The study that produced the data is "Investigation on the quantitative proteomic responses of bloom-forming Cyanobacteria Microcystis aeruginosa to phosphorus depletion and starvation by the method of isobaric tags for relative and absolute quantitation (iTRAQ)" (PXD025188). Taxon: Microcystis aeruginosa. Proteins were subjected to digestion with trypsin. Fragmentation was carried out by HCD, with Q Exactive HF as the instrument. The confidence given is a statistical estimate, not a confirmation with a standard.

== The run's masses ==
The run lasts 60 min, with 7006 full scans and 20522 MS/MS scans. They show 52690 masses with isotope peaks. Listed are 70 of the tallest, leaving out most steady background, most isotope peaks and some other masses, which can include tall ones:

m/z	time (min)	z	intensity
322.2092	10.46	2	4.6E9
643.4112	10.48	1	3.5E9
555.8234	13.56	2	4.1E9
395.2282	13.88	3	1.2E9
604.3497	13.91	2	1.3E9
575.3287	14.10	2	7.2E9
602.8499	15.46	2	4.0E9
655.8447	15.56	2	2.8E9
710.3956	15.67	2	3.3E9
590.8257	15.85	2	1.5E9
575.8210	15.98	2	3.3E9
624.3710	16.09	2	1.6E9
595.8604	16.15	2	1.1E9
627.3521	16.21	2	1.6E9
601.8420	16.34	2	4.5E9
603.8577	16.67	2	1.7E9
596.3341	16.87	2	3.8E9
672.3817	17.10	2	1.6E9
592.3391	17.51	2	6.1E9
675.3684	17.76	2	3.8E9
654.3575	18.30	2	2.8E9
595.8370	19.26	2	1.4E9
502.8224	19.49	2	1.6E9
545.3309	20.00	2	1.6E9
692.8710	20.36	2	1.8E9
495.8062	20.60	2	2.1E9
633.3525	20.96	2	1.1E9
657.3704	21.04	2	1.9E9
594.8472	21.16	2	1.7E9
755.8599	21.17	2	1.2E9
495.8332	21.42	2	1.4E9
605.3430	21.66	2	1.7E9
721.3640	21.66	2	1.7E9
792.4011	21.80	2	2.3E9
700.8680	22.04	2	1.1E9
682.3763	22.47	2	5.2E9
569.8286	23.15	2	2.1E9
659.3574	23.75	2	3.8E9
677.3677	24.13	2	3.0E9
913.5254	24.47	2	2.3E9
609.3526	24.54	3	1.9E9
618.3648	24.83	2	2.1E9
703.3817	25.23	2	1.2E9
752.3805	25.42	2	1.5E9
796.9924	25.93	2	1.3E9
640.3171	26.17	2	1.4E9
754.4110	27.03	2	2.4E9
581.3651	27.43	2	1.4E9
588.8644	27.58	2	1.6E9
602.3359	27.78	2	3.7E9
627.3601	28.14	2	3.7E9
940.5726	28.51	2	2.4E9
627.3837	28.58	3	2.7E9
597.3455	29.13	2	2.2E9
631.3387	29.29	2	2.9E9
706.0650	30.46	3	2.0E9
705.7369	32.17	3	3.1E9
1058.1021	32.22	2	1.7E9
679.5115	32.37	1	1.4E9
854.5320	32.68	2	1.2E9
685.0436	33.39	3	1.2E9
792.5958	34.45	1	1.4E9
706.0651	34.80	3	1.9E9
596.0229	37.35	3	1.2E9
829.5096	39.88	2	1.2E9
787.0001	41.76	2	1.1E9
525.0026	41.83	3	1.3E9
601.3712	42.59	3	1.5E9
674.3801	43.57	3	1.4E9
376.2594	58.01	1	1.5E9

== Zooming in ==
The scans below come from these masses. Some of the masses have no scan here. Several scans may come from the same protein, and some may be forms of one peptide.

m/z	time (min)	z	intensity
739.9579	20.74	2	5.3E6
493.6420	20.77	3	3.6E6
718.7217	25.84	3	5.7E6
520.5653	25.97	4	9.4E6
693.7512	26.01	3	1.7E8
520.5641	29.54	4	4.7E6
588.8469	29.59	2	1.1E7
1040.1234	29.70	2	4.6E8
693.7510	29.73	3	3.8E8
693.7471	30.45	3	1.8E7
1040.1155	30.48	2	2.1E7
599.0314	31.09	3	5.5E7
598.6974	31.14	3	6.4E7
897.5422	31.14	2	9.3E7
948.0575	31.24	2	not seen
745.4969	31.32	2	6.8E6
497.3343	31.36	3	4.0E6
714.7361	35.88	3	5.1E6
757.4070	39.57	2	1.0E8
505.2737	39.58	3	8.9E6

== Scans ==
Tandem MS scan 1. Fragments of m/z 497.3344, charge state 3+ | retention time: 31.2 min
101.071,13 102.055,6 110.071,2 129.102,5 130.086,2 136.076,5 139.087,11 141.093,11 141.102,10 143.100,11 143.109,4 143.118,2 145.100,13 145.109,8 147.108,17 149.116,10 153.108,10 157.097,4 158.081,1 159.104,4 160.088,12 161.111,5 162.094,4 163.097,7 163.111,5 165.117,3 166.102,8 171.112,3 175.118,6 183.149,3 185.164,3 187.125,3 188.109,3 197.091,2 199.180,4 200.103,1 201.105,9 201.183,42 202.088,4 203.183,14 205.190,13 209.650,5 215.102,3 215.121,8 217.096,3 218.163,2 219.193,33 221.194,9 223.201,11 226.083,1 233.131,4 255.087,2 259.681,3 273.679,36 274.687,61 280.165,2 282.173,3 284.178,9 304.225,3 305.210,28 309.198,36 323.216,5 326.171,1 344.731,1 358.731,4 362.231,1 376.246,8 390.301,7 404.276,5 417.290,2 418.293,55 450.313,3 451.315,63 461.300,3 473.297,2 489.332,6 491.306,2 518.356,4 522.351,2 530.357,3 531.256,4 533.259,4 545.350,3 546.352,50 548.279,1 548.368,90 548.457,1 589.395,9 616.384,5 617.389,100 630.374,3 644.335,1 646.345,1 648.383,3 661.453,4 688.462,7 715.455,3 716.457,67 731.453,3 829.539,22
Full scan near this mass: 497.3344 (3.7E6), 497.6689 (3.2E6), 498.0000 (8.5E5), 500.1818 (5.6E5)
Fragment annotation:
274.687: y2 2+
305.210: intact tag
451.315: y1
530.357: y2-H2O
548.368: y2
661.453: y3
688.462: a4
716.457: b4
829.539: b5
What it could be: {"(itraq8)-NLAILLPK(itraq8)": "85%", "(itraq8)-LNAILLPK(itraq8)": "5%"}
The peaks leave doubt about the order of one residue pair.
From: Uncharacterized protein (MAE_55570, B0JGW3)

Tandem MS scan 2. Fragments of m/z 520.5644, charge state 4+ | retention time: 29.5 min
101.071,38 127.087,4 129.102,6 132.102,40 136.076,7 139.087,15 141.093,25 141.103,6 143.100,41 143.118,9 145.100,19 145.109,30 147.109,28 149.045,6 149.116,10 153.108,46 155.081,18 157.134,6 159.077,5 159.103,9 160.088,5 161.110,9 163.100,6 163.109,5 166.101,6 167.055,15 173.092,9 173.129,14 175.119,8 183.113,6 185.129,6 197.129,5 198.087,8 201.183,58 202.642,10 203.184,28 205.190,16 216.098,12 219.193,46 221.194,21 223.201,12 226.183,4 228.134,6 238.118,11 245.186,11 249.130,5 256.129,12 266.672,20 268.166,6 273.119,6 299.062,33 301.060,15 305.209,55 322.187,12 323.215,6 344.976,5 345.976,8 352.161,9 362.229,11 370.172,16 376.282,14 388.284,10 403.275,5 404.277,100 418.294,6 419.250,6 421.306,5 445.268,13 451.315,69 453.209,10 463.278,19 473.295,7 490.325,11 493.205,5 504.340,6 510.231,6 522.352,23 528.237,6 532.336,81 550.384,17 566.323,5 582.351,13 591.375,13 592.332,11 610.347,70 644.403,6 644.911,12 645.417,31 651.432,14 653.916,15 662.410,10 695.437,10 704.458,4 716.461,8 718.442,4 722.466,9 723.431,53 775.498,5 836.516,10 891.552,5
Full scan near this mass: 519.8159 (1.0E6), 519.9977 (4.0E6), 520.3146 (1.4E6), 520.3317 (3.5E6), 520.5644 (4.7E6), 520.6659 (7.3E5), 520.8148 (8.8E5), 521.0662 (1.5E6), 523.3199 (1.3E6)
Fragment annotation:
101.071: Q immonium
132.102: y1
245.186: y2
305.209: intact tag
376.282: a1
404.277: b1
504.340: a2
532.336: b2
644.911: b7-H2O 2+
645.417: b3
653.916: b7 2+
716.461: b4
What it could be: {"(itraq8)-VQLATGK(itraq8)PGTNTGLL via the M+1 peak": "95%", "(itraq8)-VQLATGK(itraq8)PGTN(deam)TGLL": "5%"}
A deamidated peptide is hard to tell from a heavier isotope of the unmodified one.
From: Phycobilisome 7.8 kDa linker polypeptide, allophycocyanin-associated, core (apcC, B0JRU6)

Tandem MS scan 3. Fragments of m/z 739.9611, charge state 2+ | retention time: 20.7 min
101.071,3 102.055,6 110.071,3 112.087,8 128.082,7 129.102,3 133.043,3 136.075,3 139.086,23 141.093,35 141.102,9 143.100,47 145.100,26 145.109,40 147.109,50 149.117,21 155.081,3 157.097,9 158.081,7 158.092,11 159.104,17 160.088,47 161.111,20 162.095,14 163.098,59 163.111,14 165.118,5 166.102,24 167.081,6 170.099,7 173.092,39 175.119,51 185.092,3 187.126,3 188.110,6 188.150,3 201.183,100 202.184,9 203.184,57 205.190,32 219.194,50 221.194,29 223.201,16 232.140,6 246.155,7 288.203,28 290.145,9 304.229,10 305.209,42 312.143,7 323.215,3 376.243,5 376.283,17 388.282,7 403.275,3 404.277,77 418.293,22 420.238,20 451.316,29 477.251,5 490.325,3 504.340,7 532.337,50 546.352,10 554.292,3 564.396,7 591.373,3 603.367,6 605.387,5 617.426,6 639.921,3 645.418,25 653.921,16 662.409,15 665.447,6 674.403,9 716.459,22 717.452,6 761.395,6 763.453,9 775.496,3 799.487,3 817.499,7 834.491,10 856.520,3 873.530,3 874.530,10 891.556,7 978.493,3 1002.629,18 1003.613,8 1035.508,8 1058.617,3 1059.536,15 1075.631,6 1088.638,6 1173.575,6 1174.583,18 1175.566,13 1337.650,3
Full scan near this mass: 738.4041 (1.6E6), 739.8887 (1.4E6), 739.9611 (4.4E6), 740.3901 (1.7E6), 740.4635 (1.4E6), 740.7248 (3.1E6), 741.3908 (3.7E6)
Fragment annotation:
101.071: Q immonium
155.081: y2-H2O
173.092: y2
305.209: intact tag
376.283: a1
404.277: b1
504.340: a2
532.337: b2
591.373: internal TGK(itraq8)
605.387: y3
617.426: a3
645.418: b3
653.921: b7 2+
662.409: y4
716.459: b4
763.453: y5
799.487: b5-H2O
817.499: b5
834.491: y6
856.520: b6-H2O
874.530: b6
1058.617: y8-NH3
1075.631: y8
What it could be: {"(itraq8)-VQLATGK(itraq8)PG": "99%"}
From: Phycobilisome 7.8 kDa linker polypeptide, allophycocyanin-associated, core (apcC, B0JRU6)

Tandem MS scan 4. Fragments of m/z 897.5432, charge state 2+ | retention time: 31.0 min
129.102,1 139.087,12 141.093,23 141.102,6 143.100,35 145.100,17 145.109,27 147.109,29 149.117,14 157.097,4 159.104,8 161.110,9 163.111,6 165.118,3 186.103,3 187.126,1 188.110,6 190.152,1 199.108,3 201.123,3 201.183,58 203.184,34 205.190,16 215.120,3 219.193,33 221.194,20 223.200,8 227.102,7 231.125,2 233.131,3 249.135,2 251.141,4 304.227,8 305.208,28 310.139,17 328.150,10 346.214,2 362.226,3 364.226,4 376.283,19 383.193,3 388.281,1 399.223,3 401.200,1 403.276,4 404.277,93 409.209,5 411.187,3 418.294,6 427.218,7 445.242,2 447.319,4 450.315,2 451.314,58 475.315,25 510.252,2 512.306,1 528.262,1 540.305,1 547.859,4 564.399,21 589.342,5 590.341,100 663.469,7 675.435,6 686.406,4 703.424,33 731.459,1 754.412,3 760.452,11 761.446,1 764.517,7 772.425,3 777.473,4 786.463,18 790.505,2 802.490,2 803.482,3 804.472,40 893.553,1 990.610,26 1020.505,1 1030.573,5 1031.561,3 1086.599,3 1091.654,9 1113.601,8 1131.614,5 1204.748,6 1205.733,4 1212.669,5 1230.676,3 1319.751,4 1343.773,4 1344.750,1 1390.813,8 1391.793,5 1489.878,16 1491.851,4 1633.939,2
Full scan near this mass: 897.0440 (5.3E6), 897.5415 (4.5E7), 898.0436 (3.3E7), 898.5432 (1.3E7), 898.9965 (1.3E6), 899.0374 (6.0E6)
Fragment annotation:
199.108: internal TP
201.123: internal TV
227.102: internal PE
305.208: intact tag
310.139: internal TPE-H2O
328.150: internal TPE
376.283: a1
401.200: internal ADIT
404.277: b1
427.218: internal DITP
447.319: a2
451.314: y1
475.315: b2
564.399: y2
590.341: b3
663.469: y3
675.435: a4
703.424: b4
764.517: y4
786.463: b5-H2O
804.472: b5
893.553: y5
990.610: y6
1030.573: b7
1091.654: y7
1113.601: b8-H2O
1131.614: b8
1204.748: y8
1212.669: b9-H2O
1230.676: b9
1319.751: y9
1343.773: b10
1390.813: y10
What it could be: {"(itraq8)-VADITPETVLK(itraq8)": "99%"}
From: Glycosyl transferase (MAE_13030, B0JTT7)

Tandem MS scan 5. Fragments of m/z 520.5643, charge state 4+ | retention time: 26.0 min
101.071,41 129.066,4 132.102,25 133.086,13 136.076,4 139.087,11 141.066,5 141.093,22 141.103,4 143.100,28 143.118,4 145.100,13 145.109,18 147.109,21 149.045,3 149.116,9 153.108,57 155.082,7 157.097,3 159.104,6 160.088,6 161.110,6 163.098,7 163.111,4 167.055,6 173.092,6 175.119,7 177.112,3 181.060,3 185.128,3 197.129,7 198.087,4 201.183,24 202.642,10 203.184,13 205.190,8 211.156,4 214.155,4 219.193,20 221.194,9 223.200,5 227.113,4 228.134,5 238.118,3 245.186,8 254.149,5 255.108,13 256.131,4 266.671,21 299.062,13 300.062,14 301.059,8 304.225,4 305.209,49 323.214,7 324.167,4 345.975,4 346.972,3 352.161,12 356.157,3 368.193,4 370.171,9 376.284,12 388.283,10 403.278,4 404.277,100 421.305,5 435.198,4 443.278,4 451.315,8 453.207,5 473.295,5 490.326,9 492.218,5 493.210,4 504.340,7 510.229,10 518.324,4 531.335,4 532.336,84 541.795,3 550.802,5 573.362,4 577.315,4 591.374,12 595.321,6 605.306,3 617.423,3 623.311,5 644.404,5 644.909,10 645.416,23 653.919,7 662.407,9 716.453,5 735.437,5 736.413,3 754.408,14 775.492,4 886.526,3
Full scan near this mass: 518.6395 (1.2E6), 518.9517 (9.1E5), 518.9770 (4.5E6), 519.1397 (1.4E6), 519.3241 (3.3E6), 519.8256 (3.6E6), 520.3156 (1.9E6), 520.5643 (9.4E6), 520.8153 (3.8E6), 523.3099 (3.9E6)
Fragment annotation:
101.071: Q immonium
132.102: y1
245.186: y2
305.209: intact tag
370.171: internal PGTN
376.284: a1
404.277: b1
504.340: a2
532.336: b2
573.362: internal TGK(itraq8)-H2O
591.374: internal TGK(itraq8)
617.423: a3
644.909: b7-H2O 2+
645.416: b3
653.919: b7 2+
662.407: internal ATGK(itraq8)
716.453: b4
754.408: y8-H2O
What it could be: {"(itraq8)-VQLATGK(itraq8)PGTNTGLL via the M+1 peak": "95%"}
From: Phycobilisome 7.8 kDa linker polypeptide, allophycocyanin-associated, core (apcC, B0JRU6)

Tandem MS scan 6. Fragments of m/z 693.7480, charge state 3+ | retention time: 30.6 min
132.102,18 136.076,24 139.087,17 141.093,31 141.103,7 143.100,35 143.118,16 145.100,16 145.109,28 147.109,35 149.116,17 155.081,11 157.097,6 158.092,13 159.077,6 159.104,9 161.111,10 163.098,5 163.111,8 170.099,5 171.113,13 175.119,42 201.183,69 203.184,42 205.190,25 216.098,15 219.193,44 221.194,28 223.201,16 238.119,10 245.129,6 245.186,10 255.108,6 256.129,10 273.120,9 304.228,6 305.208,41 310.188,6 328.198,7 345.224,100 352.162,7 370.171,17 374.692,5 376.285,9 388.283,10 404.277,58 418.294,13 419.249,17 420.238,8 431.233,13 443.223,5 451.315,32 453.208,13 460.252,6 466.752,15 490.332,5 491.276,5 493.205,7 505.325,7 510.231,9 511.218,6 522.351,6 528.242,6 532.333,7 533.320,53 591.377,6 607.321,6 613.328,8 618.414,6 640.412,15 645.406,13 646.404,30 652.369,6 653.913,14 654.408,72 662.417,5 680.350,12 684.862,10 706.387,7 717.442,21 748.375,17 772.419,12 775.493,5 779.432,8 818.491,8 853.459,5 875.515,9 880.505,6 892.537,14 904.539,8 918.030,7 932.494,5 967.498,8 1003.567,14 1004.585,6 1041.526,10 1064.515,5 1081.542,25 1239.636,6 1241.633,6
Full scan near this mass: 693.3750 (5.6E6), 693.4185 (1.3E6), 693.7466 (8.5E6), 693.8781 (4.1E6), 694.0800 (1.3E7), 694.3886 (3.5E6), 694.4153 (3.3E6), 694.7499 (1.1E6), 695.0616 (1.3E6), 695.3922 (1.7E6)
Fragment annotation:
132.102: y1
238.119: internal PGT-H2O
245.186: y2
255.108: internal GTN-H2O
256.129: internal PGT
273.120: internal GTN
370.171: internal PGTN
376.285: a1
404.277: b1
505.325: a2
528.242: internal PGTNTG
533.320: b2
591.377: internal TGK(itraq8)
618.414: a3
645.406: b7-H2O 2+
646.404: b3
654.408: b7 2+
662.417: internal ATGK(itraq8)
717.442: b4
772.419: y8
818.491: b5
875.515: b6
880.505: b12-H2O 2+
918.030: b13 2+
What it could be: {"(itraq8)-VQ(deam)LATGK(itraq8)PGTNTGLL": "99%"}
From: Phycobilisome 7.8 kDa linker polypeptide, allophycocyanin-associated, core (apcC, B0JRU6)

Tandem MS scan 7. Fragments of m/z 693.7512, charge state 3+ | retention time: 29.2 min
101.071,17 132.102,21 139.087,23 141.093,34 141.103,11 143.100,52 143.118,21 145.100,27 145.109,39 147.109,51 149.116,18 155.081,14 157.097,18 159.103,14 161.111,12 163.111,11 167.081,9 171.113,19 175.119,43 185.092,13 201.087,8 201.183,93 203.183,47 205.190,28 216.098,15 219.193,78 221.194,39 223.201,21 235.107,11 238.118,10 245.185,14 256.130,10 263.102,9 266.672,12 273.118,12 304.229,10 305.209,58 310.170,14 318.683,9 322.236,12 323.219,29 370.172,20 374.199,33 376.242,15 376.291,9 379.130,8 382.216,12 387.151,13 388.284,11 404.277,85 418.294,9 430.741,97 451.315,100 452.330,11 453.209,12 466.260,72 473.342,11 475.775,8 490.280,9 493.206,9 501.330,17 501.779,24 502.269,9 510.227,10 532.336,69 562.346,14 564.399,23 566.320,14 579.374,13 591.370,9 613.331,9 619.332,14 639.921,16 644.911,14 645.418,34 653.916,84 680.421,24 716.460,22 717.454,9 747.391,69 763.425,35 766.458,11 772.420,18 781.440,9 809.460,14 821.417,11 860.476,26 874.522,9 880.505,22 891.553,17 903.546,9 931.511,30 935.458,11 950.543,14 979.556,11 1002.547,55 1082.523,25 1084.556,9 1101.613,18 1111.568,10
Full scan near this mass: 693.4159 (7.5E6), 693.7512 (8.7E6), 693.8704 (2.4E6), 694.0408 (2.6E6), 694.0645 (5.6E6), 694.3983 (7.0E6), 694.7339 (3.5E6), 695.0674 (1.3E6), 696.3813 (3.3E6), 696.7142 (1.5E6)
Fragment annotation:
101.071: Q immonium
132.102: y1
245.185: y2
305.209: intact tag
376.291: a1
404.277: b1
532.336: b2
644.911: b7-H2O 2+
645.418: b3
653.916: b7 2+
716.460: b4
772.420: y8
874.522: b6
880.505: b12-NH3 2+
What it could be: {"(itraq8)-VQLATGK(itraq8)PGTNTGLL via the M+1 peak": "98%"}
From: Phycobilisome 7.8 kDa linker polypeptide, allophycocyanin-associated, core (apcC, B0JRU6)

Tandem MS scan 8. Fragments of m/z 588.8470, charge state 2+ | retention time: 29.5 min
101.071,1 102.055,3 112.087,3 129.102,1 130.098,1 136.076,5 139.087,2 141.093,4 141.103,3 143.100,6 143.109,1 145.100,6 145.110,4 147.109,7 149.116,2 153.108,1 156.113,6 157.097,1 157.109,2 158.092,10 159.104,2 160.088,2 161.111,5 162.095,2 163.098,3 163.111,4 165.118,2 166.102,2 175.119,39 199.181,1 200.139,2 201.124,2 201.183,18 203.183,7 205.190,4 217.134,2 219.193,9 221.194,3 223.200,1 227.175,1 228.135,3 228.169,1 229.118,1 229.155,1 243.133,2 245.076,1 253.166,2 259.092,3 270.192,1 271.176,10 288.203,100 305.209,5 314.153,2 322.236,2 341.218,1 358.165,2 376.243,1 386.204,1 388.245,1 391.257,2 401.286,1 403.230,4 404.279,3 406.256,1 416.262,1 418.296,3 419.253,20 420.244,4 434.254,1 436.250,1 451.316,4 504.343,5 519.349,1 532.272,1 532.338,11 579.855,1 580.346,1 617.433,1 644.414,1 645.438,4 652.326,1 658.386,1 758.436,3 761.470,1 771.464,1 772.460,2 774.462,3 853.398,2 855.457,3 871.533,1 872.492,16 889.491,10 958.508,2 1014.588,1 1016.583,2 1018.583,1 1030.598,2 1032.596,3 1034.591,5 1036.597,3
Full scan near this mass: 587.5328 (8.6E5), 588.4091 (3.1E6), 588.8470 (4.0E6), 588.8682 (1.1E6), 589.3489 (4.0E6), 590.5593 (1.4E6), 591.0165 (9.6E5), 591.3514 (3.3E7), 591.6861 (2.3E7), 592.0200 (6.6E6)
Fragment annotation:
102.055: E immonium
112.087: R-NH3 immonium
157.109: y1-H2O
158.092: y1-NH3
175.119: y1
199.181: internal LL-CO
201.124: internal DL-CO
227.175: internal LL
229.118: internal DL
243.133: internal LE
245.076: internal ED
270.192: y2-H2O
271.176: y2-NH3
288.203: y2
386.204: y3-NH3
391.257: a1
403.230: y3
419.253: b1
504.343: a2
532.272: y4
532.338: b2
617.433: a3
758.436: y6
774.462: b4
889.491: b5
What it could be: {"(itraq8)-NLLEDLR": "99%"}
From: non-specific protein-tyrosine kinase (MAE_32940, B0JLU2)

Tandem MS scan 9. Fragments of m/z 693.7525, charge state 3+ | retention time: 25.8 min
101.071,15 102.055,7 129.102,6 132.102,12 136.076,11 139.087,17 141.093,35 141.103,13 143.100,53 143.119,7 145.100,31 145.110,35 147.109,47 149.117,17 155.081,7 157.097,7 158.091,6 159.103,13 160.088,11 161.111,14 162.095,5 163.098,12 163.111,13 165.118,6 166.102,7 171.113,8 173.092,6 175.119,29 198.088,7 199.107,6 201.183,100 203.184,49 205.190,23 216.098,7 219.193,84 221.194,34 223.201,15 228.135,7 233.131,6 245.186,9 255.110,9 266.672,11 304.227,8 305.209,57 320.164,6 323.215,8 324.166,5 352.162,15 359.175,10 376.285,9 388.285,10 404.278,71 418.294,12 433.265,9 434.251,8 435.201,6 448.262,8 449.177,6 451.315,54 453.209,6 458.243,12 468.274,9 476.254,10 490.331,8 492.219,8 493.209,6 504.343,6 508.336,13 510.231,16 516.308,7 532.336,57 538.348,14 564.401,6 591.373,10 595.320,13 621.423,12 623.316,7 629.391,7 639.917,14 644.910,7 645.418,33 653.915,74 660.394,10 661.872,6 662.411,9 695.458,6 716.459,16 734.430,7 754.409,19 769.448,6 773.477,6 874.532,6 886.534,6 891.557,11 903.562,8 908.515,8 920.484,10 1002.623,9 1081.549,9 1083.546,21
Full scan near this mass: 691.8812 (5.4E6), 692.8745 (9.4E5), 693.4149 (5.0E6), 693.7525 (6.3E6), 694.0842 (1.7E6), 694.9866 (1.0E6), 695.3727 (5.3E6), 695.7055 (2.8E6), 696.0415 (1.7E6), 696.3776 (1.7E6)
Fragment annotation:
101.071: Q immonium
132.102: y1
245.186: y2
305.209: intact tag
376.285: a1
404.278: b1
504.343: a2
516.308: y13 3+
532.336: b2
644.910: b7-H2O 2+
645.418: b3
653.915: b7 2+
716.459: b4
754.409: y8-H2O
874.532: b6
908.515: b13-H2O 2+
What it could be: {"(itraq8)-VQLATGK(itraq8)PGTNTGLL via the M+1 peak": "98%"}
From: Phycobilisome 7.8 kDa linker polypeptide, allophycocyanin-associated, core (apcC, B0JRU6)

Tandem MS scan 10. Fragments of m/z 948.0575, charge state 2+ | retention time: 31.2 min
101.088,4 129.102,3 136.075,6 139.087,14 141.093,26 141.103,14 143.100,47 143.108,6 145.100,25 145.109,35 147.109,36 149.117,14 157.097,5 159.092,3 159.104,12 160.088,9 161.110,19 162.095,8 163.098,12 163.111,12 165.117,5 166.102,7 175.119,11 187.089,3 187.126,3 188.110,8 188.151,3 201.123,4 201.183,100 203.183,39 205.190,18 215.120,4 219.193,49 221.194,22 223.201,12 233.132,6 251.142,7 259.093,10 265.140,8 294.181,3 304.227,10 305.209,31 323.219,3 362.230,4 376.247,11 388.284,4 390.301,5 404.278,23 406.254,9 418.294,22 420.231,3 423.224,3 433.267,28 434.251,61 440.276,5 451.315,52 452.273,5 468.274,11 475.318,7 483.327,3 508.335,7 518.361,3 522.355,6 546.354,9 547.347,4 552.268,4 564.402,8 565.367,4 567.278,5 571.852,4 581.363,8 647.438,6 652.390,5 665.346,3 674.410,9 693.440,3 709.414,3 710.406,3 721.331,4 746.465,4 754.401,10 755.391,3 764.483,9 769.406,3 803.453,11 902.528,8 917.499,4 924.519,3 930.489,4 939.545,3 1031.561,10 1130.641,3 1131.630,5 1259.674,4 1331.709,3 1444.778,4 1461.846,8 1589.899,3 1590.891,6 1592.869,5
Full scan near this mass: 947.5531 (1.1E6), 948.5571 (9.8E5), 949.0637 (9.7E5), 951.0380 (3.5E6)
Fragment annotation:
305.209: intact tag
433.267: b1
451.315: y1
518.361: a2
522.355: y2
546.354: b2
674.410: b3
746.465: y4-H2O
764.483: y4
803.453: b4
902.528: b5
1031.561: b6
1130.641: b7
1259.674: b8
1461.846: y10
What it could be: {"(itraq8)-QLQEVEVELAK(itraq8) via the M+1 peak": "90%"}
From: non-specific protein-tyrosine kinase (MAE_32940, B0JLU2)

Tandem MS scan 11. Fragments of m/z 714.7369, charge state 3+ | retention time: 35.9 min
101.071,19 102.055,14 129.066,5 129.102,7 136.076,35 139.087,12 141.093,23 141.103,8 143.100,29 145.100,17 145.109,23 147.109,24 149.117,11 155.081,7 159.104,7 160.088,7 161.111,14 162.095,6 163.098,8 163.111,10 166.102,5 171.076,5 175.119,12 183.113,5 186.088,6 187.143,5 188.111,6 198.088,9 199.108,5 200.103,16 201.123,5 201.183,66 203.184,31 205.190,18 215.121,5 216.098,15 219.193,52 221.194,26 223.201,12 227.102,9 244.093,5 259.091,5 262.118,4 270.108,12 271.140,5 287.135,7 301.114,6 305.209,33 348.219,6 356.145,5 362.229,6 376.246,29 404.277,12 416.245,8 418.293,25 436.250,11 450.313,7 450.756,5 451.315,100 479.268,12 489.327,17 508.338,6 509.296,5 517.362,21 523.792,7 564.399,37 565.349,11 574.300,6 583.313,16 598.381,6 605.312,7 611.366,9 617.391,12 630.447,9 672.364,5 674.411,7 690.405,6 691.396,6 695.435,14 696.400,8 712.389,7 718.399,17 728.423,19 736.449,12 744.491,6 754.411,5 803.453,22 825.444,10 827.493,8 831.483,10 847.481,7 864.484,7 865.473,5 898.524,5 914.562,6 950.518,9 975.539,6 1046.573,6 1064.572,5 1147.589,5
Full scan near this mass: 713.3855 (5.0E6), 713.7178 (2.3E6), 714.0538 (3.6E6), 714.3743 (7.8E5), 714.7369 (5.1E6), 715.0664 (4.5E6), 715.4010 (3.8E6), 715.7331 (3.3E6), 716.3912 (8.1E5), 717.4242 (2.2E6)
Fragment annotation:
101.071: Q immonium
102.055: E immonium
301.114: internal QGD
305.209: intact tag
376.246: b1
451.315: y1
489.327: b2
564.399: y2
617.391: b3
674.411: b4
736.449: y4
754.411: y11-H2O 2+
803.453: b5
847.481: y5-NH3
950.518: b6
1064.572: b7
1147.589: b8-H2O
What it could be: {"(itraq8)-ALQGEFNTLQGDLK(itraq8)": "99%"}
From: Uncharacterized protein (MAE_55820, B0JGY8)

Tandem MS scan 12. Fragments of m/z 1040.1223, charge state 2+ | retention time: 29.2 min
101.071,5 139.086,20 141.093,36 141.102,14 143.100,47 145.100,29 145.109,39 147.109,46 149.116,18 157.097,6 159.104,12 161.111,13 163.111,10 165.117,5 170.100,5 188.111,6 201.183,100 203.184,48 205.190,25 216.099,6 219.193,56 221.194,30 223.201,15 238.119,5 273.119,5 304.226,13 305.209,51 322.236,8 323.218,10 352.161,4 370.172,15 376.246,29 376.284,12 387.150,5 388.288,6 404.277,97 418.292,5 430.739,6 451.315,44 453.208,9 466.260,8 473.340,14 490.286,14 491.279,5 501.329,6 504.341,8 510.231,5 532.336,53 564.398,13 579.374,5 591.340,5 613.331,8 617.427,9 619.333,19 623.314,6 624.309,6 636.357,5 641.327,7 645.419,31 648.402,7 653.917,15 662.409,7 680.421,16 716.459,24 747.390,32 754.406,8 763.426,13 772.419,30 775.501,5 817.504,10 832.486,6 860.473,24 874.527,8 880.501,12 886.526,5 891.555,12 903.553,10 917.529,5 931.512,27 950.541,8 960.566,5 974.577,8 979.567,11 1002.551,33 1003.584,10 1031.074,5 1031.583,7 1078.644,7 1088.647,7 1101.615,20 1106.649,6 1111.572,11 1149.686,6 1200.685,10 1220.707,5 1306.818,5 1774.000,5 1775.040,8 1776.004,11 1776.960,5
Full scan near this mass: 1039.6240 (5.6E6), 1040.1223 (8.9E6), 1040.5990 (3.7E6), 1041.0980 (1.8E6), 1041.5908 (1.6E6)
Fragment annotation:
101.071: Q immonium
273.119: internal GTN
305.209: intact tag
370.172: internal PGTN
376.284: a1
404.277: b1
504.341: a2
532.336: b2
617.427: a3
645.419: b3
653.917: b7 2+
662.409: internal ATGK(itraq8)
716.459: b4
754.406: y8-H2O
772.419: y8
817.504: b5
874.527: b6
880.501: b12-NH3 2+
917.529: b13 2+
1306.818: b7
What it could be: {"(itraq8)-VQLATGK(itraq8)PGTNTGLL via the M+1 peak": "99%"}
From: Phycobilisome 7.8 kDa linker polypeptide, allophycocyanin-associated, core (apcC, B0JRU6)

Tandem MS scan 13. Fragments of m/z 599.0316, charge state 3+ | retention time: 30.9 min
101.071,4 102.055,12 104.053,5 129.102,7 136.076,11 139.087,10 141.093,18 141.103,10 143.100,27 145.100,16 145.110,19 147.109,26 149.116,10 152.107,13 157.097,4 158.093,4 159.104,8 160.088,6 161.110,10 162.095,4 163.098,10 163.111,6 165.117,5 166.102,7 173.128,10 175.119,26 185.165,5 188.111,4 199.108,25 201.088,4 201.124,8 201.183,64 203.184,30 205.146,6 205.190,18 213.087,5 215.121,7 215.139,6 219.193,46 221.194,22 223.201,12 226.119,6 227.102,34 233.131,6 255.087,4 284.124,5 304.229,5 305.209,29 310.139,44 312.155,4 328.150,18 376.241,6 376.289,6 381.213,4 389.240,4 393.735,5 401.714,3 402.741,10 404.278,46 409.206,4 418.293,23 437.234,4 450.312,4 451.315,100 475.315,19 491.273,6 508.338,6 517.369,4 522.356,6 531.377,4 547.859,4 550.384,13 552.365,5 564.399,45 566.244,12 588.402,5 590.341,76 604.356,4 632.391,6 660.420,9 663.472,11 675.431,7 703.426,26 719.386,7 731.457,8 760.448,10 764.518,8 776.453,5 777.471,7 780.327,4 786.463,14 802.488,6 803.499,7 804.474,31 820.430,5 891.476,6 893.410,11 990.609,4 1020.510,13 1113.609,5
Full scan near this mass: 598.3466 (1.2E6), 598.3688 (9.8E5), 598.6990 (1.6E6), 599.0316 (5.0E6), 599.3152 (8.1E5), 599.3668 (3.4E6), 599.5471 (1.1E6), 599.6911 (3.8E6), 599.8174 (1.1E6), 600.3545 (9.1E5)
Fragment annotation:
102.055: E immonium
305.209: intact tag
310.139: internal TPE-H2O
328.150: internal TPE
404.278: b1
451.315: y1
475.315: b2
564.399: y2
590.341: b3
663.472: y3
675.431: a4
703.426: b4
764.518: y4
786.463: b5-H2O
804.474: b5
990.609: y6
1113.609: b8-H2O
What it could be: {"(itraq8)-VADITPETVLK(itraq8) via the M+1 peak": "99%"}
From: Glycosyl transferase (MAE_13030, B0JTT7)

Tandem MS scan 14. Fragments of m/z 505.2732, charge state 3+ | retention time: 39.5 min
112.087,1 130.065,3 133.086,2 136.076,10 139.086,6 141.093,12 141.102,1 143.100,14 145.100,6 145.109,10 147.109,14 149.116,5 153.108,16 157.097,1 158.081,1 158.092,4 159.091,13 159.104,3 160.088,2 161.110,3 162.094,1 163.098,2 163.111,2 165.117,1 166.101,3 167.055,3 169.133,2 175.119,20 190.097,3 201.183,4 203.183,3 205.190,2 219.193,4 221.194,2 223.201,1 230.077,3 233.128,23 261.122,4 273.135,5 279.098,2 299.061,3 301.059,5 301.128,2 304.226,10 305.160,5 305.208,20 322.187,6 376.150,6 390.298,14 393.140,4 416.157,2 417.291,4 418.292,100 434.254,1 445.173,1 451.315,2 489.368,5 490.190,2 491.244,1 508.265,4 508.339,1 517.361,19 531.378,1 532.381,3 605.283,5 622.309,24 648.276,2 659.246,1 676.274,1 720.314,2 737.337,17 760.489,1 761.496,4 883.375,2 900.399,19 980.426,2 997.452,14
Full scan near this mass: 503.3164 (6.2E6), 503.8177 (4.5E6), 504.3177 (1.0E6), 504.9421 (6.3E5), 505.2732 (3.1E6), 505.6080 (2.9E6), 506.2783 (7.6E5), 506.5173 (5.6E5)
Fragment annotation:
112.087: R-NH3 immonium
136.076: Y immonium
158.092: y1-NH3
159.091: W immonium
175.119: y1
230.077: internal DN
233.128: internal PY-CO
261.122: internal PY
273.135: internal NW-CO
279.098: internal YD
301.128: internal NW
305.160: y2-NH3
322.187: y2
376.150: internal PYD
390.298: a1
393.140: internal YDN
416.157: internal DNW
418.292: b1
489.368: a2
490.190: internal PYDN
491.244: y3-NH3
508.265: y3
517.361: b2
605.283: y4-NH3
622.309: y4
676.274: internal PYDNW
720.314: y5-NH3
737.337: y5
883.375: y6-NH3
900.399: y6
980.426: y7-NH3
997.452: y7
What it could be: {"(itraq8)-LVPYDNWFR": "99%"}
From: Phycobilisome 7.8 kDa linker polypeptide, allophycocyanin-associated, core (apcC, B0JRU6)

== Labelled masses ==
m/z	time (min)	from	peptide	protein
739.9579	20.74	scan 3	(itraq8)-VQLATGK(itraq8)PG	apcC
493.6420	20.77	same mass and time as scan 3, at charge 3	(itraq8)-VQLATGK(itraq8)PG	apcC
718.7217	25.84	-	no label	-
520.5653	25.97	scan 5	(itraq8)-VQLATGK(itraq8)PGTNTGLL via the M+1 peak	apcC
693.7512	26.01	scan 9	(itraq8)-VQLATGK(itraq8)PGTNTGLL via the M+1 peak	apcC
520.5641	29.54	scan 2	(itraq8)-VQLATGK(itraq8)PGTNTGLL via the M+1 peak	apcC
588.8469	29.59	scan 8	(itraq8)-NLLEDLR	non-specific protein-tyrosine kinase (B0JLU2)
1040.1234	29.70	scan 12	(itraq8)-VQLATGK(itraq8)PGTNTGLL via the M+1 peak	apcC
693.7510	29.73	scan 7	(itraq8)-VQLATGK(itraq8)PGTNTGLL via the M+1 peak	apcC
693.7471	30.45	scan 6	(itraq8)-VQ(deam)LATGK(itraq8)PGTNTGLL	apcC
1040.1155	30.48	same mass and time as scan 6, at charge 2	(itraq8)-VQ(deam)LATGK(itraq8)PGTNTGLL	apcC
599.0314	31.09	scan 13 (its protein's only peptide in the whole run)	(itraq8)-VADITPETVLK(itraq8) via the M+1 peak	Glycosyl transferase (B0JTT7) (rests on one peptide)
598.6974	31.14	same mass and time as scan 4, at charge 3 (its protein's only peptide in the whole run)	(itraq8)-VADITPETVLK(itraq8)	Glycosyl transferase (B0JTT7) (rests on one peptide)
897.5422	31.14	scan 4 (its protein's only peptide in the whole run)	(itraq8)-VADITPETVLK(itraq8)	Glycosyl transferase (B0JTT7) (rests on one peptide)
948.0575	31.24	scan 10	(itraq8)-QLQEVEVELAK(itraq8) via the M+1 peak	non-specific protein-tyrosine kinase (B0JLU2)
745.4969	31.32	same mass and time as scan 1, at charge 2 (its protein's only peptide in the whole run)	(itraq8)-NLAILLPK(itraq8)	Uncharacterized protein (B0JGW3) (rests on one peptide)
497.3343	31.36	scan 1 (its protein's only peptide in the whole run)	(itraq8)-NLAILLPK(itraq8)	Uncharacterized protein (B0JGW3) (rests on one peptide)
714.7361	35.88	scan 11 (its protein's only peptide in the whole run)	(itraq8)-ALQGEFNTLQGDLK(itraq8)	Uncharacterized protein (B0JGY8) (rests on one peptide)
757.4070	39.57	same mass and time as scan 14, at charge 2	(itraq8)-LVPYDNWFR	apcC
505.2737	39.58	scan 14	(itraq8)-LVPYDNWFR	apcC

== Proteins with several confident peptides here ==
- Scans 2, 3, 5, 6, 7, 9, 12 and 14: 3 peptides of Phycobilisome 7.8 kDa linker polypeptide, allophycocyanin-associated, core (apcC, B0JRU6). These scans cover residues 30-38 and 53-67 of its 67 residues.
- Scans 8 and 10: 2 peptides of non-specific protein-tyrosine kinase (MAE_32940, B0JLU2). These scans cover residues 299-309 and 732-738 of its 769 residues.